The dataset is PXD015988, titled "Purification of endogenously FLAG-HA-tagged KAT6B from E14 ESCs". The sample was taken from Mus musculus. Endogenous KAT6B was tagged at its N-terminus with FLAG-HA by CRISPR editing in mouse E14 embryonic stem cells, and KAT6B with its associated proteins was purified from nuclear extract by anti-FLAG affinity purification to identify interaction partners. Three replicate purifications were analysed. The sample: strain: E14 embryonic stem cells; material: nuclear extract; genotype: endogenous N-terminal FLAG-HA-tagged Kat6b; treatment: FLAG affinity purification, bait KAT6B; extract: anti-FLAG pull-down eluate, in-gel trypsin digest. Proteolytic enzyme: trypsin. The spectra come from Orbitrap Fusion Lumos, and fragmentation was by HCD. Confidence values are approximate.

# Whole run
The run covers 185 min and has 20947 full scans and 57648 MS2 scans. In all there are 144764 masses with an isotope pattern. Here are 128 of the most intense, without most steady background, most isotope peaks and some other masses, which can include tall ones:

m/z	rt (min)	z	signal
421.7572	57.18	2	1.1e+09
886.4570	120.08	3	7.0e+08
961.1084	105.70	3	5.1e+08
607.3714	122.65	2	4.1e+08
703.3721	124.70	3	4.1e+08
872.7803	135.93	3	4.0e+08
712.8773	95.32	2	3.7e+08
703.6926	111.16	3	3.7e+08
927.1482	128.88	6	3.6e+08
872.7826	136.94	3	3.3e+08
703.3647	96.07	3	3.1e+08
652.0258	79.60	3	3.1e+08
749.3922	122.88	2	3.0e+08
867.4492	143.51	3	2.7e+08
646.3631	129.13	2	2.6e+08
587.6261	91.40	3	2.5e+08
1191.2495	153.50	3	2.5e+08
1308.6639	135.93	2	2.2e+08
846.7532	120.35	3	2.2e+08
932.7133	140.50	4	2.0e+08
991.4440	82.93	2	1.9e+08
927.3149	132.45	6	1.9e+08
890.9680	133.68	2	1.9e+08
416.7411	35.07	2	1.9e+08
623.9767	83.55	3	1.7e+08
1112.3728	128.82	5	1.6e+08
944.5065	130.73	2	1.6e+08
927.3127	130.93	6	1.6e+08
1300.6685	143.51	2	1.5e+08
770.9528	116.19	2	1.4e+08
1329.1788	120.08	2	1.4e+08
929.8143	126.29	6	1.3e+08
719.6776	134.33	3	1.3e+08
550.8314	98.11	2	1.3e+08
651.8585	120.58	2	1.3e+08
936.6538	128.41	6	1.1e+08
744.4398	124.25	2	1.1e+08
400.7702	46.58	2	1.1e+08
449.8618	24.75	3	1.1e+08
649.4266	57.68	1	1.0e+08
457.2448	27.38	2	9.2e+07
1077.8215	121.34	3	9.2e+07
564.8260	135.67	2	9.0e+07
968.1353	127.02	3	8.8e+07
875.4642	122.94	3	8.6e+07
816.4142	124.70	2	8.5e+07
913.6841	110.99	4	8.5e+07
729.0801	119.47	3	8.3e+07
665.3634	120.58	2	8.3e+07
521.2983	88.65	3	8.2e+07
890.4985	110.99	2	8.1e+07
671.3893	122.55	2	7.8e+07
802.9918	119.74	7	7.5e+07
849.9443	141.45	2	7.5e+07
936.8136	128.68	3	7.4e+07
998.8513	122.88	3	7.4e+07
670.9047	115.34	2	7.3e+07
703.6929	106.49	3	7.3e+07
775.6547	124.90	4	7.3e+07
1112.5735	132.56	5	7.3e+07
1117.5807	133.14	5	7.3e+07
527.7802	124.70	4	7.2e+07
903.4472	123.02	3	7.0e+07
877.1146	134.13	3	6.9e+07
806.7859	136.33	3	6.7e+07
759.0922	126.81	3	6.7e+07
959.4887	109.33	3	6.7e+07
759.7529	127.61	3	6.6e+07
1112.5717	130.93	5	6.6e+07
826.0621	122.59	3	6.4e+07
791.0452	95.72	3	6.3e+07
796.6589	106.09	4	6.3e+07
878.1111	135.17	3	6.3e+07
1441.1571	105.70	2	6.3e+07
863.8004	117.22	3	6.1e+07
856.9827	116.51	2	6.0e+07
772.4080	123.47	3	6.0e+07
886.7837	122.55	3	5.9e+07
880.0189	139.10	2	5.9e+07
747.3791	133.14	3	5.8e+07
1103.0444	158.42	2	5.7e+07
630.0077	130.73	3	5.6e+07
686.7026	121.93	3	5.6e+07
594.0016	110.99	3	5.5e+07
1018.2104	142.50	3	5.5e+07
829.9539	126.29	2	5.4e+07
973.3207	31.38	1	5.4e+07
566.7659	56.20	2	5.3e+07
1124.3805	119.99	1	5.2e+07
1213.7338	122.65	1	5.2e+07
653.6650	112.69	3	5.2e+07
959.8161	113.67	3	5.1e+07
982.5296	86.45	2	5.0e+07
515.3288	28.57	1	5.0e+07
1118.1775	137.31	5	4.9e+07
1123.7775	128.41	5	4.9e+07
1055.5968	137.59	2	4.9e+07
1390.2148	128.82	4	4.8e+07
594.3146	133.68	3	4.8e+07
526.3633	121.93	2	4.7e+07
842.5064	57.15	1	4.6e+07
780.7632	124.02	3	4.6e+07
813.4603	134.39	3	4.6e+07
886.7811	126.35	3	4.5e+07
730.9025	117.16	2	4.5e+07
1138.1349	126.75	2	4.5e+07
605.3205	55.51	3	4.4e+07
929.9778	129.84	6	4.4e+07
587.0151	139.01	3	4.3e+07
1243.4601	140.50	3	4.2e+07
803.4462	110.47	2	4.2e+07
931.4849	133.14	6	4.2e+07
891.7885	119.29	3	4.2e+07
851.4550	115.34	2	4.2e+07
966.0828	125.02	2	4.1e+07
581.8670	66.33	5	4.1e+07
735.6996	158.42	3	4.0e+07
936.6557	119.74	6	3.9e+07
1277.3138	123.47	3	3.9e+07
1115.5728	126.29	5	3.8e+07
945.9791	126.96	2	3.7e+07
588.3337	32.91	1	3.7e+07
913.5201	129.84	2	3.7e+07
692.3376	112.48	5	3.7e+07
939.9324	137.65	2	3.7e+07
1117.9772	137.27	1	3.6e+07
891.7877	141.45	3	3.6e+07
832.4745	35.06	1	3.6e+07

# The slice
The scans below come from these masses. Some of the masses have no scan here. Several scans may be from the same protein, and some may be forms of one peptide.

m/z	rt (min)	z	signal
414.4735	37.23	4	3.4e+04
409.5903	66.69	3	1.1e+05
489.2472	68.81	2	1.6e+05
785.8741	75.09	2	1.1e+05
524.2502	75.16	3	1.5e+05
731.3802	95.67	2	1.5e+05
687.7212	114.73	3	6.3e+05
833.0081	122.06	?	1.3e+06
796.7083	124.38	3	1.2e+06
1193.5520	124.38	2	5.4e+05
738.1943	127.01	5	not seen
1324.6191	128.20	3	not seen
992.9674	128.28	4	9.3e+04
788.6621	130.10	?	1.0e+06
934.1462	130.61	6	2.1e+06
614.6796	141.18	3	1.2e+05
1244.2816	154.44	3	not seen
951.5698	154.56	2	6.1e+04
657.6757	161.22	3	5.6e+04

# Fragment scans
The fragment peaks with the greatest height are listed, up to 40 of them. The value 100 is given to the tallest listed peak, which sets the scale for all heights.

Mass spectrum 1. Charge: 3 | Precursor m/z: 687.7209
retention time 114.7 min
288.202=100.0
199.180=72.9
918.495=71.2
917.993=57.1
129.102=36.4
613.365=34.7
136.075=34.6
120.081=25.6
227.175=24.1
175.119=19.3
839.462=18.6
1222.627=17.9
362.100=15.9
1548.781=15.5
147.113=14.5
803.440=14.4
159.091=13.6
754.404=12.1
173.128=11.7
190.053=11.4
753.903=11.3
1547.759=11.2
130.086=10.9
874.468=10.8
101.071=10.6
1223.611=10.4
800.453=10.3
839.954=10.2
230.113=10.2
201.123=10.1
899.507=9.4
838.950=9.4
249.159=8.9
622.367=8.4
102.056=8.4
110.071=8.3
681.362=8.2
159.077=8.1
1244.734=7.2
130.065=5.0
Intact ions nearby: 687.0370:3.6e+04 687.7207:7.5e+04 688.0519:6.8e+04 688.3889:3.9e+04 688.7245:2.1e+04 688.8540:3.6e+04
ID: LLSAAVQAFYLRDPIDLR (probable)
Peak assignments: y2 (288.202), a2 (199.180), y16++ iso1 (918.495), y16++ (917.993), y5 (613.365), imm(Y) (136.075), imm(F) (120.081), b2 (227.175), y1 (175.119), y13++ (803.440), y12++ iso1 (754.404), int. LS-CO (173.128), y12++ (753.903), y15++ (874.468), imm(Q) (101.071), int. SAA (230.113), int. LS (201.123), y14++ (838.950), y11-NH3++ (681.362), int. SA (159.077)

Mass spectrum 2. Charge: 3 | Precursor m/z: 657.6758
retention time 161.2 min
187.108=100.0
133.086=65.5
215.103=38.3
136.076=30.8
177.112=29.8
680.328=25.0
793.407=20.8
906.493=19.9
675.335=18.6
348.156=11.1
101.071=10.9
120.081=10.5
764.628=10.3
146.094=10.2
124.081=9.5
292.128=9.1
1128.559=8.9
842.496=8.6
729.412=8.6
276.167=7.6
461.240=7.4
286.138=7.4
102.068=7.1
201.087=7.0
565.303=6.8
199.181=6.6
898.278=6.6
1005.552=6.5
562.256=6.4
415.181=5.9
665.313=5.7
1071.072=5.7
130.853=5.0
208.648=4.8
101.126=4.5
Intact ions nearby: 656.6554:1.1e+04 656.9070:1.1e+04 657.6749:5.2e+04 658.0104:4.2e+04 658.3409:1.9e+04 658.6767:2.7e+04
ID: DVAEFLYQVLIDSM(+15.99)ALK (confident)
Peak assignments: a2 (187.108), b2 (215.103), imm(Y) (136.076), y6 (680.328), y7 (793.407), y8 (906.493), b6 (675.335), int. AEF (348.156), imm(Q) (101.071), imm(F) (120.081), int. YQ (292.128), y8-CH4SO (842.496), y7-CH4SO (729.412), y4-NH3 (461.240), b3 (286.138), int. AE (201.087), y5 (565.303), y9 (1005.552), b5 (562.256), b4 (415.181)

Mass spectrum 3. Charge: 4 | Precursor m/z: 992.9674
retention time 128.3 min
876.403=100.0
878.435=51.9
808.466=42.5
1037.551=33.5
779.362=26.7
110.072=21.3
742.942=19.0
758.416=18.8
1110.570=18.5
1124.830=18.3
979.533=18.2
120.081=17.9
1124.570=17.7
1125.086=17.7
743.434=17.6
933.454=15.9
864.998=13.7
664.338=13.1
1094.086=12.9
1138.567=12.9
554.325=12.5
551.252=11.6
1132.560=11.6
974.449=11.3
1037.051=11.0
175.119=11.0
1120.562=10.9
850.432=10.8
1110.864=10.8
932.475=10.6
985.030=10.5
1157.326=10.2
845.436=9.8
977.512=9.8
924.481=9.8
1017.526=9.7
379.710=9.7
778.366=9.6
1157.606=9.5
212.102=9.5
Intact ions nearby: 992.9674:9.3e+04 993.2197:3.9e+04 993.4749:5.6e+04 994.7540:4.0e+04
ID: GVNALVSDAMQDDLQDGVLYLPPC(+57.02)YADAAKPEDVYR (possible)
Peak assignments: y15++ (876.403), y13++ (779.362), b6 (554.325), y1 (175.119), y19++ (1120.562), y8 (977.512), y6 (778.366)

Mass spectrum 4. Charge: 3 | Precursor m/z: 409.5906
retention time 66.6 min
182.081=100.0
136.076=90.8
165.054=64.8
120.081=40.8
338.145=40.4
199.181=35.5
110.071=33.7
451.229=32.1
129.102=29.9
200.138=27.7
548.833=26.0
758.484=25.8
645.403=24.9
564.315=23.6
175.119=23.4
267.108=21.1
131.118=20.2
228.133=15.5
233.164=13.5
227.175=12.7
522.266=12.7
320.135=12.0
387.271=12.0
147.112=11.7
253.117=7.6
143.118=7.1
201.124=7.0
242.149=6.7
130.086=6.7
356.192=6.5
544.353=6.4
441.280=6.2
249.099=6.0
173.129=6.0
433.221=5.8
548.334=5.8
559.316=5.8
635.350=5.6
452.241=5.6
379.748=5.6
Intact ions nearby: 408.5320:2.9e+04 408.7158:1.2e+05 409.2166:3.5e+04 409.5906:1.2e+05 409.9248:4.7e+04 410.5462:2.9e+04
ID: LQNILTQLRK (confident)
Peak assignments: y1-H2O (129.102), y3-NH3++ (200.138), y9-NH3++ (548.833), y6 (758.484), y5 (645.403), y1 (147.112), b2 (242.149), y1-NH3 (130.086), b3 (356.192), y4 (544.353), y9-H2O++ (548.334), y6++ (379.748)

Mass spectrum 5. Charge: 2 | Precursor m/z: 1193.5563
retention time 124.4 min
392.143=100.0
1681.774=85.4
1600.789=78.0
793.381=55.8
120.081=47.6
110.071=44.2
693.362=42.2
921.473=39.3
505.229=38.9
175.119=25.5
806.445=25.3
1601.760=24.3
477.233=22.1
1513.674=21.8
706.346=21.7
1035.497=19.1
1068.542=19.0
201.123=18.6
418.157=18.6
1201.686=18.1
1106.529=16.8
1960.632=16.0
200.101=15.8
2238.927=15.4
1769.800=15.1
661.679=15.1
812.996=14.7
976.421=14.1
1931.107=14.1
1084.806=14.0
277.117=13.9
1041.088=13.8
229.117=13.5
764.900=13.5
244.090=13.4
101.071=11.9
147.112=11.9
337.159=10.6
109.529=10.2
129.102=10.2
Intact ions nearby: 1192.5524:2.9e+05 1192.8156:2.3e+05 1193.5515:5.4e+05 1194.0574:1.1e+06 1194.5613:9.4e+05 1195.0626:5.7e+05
ID: FEDILSPAEYDALESPSEAFR (confident)
Peak assignments: b3 (392.143), y15 (1681.774), y7 (793.381), imm(F) (120.081), b4 (505.229), y1 (175.119), a4 (477.233), y13 (1513.674), y6 (706.346), y9 (1035.497), int. LS (201.123), y10 (1106.529), b2 (277.117), int. DI (229.117)

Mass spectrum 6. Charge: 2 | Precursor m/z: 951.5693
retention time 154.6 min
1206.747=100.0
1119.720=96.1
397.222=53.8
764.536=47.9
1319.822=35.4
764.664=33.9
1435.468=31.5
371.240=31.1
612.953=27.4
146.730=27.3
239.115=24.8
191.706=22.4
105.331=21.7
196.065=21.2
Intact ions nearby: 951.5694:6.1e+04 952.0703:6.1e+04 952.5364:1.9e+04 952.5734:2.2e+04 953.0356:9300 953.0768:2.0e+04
ID: WPLWLSPLQVVVIPVR (probable)
Peak assignments: y11 (1206.747), y10 (1119.720), b3 (397.222), y12 (1319.822), y3 (371.240)

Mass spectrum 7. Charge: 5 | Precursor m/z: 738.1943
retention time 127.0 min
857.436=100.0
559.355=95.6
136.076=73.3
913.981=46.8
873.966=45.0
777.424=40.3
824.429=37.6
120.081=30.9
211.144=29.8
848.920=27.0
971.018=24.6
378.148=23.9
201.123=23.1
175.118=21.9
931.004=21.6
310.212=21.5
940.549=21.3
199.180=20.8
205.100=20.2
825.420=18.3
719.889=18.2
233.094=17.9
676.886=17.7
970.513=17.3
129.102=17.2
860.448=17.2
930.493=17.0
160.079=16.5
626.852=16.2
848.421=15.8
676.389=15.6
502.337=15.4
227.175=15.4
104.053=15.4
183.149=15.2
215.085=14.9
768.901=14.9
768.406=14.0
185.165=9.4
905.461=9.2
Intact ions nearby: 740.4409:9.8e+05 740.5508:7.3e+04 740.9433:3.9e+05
ID: MTYPETPLH(+15.99)HTLPLVLIC(+57.02)DNLRDPGNLGTILR at M+1 (unlikely); or MTYPETPLHH(+15.99)TLPLVLIC(+57.02)DNLRDPGNLGTILR at M+1 (unlikely); or M(+15.99)TYPETPLHHTLPLVLIC(+57.02)DNLRDPGNLGTILR at M+1 (unlikely); or MTYP(+15.99)ETPLHHTLPLVLIC(+57.02)DNLRDPGNLGTILR at M+1 (unlikely)
Peak assignments for the first candidate: y15++ (857.436), y5 (559.355), imm(Y) (136.076), y16++ (913.981), y14++ (777.424), b14++ (824.429), int. PL (211.144), y15-NH3++ (848.920), y17++ iso1 (971.018), b3-H2O (378.148), y1 (175.118), int. PLV (310.212), y9 (940.549), int. LI-CO (199.180), a2 (205.100), b2 (233.094), y17++ (970.513), b16++ (930.493), y15-H2O++ (848.421), y4 (502.337), int. LI (227.175), imm(M) (104.053), int. PL-CO (183.149), b2-H2O (215.085), y14-NH3++ (768.901), y14-H2O++ (768.406), y16-NH3++ (905.461)

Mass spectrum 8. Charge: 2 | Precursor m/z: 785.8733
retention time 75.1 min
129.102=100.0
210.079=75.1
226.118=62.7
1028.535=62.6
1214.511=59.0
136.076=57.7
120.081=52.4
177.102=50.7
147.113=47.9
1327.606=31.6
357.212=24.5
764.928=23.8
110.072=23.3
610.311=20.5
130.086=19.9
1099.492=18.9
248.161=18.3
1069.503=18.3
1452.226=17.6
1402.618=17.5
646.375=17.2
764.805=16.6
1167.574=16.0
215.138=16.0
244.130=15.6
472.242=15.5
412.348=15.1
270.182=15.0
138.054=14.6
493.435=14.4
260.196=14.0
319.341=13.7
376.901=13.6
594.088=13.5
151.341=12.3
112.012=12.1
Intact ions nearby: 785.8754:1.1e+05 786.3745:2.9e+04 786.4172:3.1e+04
ID: DKLDSC(+57.02)IEAFGSTK (probable)
Peak assignments: y1-H2O (129.102), b2-H2O (226.118), imm(F) (120.081), y1 (147.113), y12 (1327.606), b3 (357.212), y6 (610.311), y1-NH3 (130.086), y10 (1099.492), y2 (248.161), b2 (244.130), b4 (472.242)

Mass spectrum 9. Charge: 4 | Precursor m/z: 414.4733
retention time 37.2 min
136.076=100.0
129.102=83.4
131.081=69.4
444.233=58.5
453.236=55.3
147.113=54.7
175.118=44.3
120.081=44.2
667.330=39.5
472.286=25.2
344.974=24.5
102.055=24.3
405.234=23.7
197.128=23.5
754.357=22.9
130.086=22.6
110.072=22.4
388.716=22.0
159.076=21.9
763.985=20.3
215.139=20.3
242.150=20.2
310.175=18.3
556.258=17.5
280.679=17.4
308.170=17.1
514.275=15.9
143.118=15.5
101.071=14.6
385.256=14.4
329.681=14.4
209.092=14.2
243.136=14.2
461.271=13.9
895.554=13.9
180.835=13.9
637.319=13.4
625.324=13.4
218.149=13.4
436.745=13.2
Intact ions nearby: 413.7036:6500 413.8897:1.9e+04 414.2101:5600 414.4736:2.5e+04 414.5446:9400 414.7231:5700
ID: GIHVETLETDKKER (probable)
Peak assignments: y7-H2O++ (444.233), y7++ (453.236), y1 (175.118), imm(E) (102.055), imm(H) (110.072), y6++ (388.716), y4++ (280.679), b3 (308.170), a2 (143.118), y5-NH3++ (329.681), b6 (637.319)

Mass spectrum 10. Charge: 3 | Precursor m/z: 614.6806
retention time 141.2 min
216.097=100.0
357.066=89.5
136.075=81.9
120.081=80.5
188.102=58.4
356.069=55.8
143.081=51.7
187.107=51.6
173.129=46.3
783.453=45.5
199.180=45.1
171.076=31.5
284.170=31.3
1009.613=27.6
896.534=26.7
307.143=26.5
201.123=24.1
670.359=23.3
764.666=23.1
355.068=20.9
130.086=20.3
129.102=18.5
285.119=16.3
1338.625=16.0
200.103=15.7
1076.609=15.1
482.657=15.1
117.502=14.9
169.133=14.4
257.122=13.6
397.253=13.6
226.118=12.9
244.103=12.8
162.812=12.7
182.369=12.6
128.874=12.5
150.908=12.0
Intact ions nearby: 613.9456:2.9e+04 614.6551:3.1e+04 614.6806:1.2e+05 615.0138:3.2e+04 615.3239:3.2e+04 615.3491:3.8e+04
ID: NTSLAGAAFLLLC(+57.02)LLHK (probable)
Peak assignments: b2 (216.097), imm(F) (120.081), a2 (188.102), y6 (783.453), y2 (284.170), y8 (1009.613), y7 (896.534), y5 (670.359), y1-NH3 (130.086), y1-H2O (129.102), b3-H2O (285.119), int. AGA (200.103), y3 (397.253)

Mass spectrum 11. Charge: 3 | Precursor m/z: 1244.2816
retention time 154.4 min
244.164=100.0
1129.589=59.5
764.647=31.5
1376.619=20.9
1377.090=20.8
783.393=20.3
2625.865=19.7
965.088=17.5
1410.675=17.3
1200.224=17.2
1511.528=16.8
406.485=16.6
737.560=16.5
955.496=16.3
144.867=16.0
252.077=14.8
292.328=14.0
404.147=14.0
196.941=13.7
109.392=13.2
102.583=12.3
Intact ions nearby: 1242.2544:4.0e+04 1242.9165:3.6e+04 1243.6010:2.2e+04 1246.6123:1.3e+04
ID: no reliable match

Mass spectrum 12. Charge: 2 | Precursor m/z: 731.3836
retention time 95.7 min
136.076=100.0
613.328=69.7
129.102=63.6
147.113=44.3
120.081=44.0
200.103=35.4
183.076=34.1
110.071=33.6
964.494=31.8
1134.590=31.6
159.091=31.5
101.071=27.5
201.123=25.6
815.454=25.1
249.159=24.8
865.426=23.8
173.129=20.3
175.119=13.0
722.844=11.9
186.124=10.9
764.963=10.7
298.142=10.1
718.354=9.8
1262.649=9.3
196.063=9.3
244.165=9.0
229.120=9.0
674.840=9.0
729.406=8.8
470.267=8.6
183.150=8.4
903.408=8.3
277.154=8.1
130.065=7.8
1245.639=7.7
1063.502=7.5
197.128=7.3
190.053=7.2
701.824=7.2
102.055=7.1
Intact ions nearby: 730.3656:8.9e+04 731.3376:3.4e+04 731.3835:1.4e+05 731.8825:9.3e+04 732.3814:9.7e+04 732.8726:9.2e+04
ID: AQQGIVFLDEVDK (confident)
Peak assignments: y1-H2O (129.102), y1 (147.113), imm(F) (120.081), b2 (200.103), b2-NH3 (183.076), y8 (964.494), y10 (1134.590), imm(Q) (101.071), y7 (865.426), y6 (718.354), y11 (1262.649), y11-NH3 (1245.639), imm(E) (102.055)

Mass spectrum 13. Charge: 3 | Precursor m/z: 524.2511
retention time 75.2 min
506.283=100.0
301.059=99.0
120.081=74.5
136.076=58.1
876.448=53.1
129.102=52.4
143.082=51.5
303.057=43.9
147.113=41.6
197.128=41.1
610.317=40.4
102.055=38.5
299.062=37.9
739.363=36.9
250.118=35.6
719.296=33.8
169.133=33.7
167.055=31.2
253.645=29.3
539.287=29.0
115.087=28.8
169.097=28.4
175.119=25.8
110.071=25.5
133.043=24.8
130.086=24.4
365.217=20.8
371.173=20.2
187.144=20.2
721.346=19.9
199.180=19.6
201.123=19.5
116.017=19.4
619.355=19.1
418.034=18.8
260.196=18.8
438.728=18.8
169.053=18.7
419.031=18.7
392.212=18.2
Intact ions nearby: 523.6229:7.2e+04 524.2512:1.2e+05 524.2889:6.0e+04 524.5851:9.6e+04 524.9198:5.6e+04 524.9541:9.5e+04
ID: DKLDSC(+57.02)IEAFGSTK (probable)
Peak assignments: imm(F) (120.081), y1-H2O (129.102), y1 (147.113), y6 (610.317), imm(E) (102.055), y7 (739.363), b6 (719.296), y5 (539.287), imm(C(cam)) (133.043), y1-NH3 (130.086), y7-H2O (721.346), y4 (392.212)

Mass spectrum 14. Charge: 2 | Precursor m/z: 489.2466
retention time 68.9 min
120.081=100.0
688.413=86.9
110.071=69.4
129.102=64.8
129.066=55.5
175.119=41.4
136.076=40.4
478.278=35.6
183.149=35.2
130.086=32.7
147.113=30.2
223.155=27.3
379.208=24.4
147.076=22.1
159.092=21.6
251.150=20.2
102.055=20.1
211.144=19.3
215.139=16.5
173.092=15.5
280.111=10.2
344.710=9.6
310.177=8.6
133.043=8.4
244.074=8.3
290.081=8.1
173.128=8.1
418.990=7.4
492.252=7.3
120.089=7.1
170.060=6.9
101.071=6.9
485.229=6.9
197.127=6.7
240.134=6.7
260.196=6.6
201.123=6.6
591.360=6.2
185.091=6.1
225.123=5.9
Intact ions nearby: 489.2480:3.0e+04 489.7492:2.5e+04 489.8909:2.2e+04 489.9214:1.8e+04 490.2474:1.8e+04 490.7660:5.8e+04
ID: EC(+57.02)PIVGFR (confident)
Peak assignments: imm(F) (120.081), y6 (688.413), y1 (175.119), y4 (478.278), y3 (379.208), a1 (102.055), y6++ (344.710), imm(C(cam)) (133.043), b2 (290.081), y5 (591.360)

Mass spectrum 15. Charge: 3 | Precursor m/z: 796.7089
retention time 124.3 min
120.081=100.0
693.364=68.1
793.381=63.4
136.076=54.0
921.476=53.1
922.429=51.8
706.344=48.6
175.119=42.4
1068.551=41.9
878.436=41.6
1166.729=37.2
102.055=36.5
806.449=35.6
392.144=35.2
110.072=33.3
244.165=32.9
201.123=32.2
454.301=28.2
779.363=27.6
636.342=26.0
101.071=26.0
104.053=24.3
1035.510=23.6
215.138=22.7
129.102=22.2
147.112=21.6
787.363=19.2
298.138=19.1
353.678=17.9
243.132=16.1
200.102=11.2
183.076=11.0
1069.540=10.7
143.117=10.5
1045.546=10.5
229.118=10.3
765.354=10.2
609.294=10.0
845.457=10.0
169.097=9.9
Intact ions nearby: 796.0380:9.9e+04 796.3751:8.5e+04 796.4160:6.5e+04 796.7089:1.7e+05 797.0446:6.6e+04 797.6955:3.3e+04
ID: FEDILSPAEYDALESPSEAFR at M+2 (probable)
Peak assignments: imm(F) (120.081), y7 (793.381), imm(Y) (136.076), y8 (922.429), y6 (706.344), y1 (175.119), imm(E) (102.055), b3 (392.144), y9 (1035.510), int. PAE (298.138), y6++ (353.678), y5 (609.294)

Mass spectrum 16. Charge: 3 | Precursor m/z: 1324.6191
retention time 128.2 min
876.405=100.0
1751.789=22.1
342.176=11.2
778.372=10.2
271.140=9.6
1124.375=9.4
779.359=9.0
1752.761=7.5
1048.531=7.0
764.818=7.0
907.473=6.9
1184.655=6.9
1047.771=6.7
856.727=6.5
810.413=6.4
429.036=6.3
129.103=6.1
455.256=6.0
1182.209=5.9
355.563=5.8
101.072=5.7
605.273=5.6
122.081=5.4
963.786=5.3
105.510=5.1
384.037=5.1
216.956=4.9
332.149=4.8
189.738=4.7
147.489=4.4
ID: GVNALVSDAMQ(+0.98)DDLQDGVLYLPPC(+57.02)YADAAKPEDVYR at M+2 (unlikely); or GVNALVSDAMQDDLQ(+0.98)DGVLYLPPC(+57.02)YADAAKPEDVYR at M+2 (unlikely); or GVNALVSDAMQDDLQDGVLYLPPC(+57.02)YADAAKPEDVYR at M+3 (unlikely)
Peak assignments for the first candidate: y15++ (876.405), y15 (1751.789), b4 (342.176), y6 (778.372), b3 (271.140), y13++ (779.359), y9 (1048.531), b9-NH3 (810.413), a2 (129.103), b5 (455.256), imm(Q) (101.072)

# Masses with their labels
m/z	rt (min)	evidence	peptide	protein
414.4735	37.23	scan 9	GIHVETLETDKKER	Parn
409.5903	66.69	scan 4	LQNILTQLRK	Chd1l
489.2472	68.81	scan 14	EC(+57.02)PIVGFR	Utrn
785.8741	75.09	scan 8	DKLDSC(+57.02)IEAFGSTK	Polr1e
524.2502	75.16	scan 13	DKLDSC(+57.02)IEAFGSTK	Polr1e
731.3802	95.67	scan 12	AQQGIVFLDEVDK	Clpx
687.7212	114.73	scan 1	LLSAAVQAFYLRDPIDLR	Ecd
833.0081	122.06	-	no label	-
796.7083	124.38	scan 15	FEDILSPAEYDALESPSEAFR at M+2	Polr1e
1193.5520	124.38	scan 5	FEDILSPAEYDALESPSEAFR	Polr1e
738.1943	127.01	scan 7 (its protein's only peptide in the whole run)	MTYPETPLH(+15.99)HTLPLVLIC(+57.02)DNLRDPGNLGTILR at M+1 (only a guess)	Mrm3, if the peptide is right (rests on one peptide)
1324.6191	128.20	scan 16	GVNALVSDAMQ(+0.98)DDLQDGVLYLPPC(+57.02)YADAAKPEDVYR at M+2 (only a guess)	Polr1e, if the peptide is right
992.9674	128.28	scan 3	GVNALVSDAMQDDLQDGVLYLPPC(+57.02)YADAAKPEDVYR (uncertain)	Polr1e, if the peptide is right
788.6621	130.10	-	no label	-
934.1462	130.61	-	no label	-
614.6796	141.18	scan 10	NTSLAGAAFLLLC(+57.02)LLHK	Abcd3
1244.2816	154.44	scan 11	no label	-
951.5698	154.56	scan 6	WPLWLSPLQVVVIPVR	Tars2
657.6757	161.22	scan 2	DVAEFLYQVLIDSM(+15.99)ALK	Srprb

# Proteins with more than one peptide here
- Scans 5, 8, 13 and 15: 2 peptides of DNA-directed RNA polymerase I subunit RPA49 (Polr1e, Q8K202). These scans cover residues 196-209 and 279-299 of its 482 residues. Scans 3 and 16 may belong here too.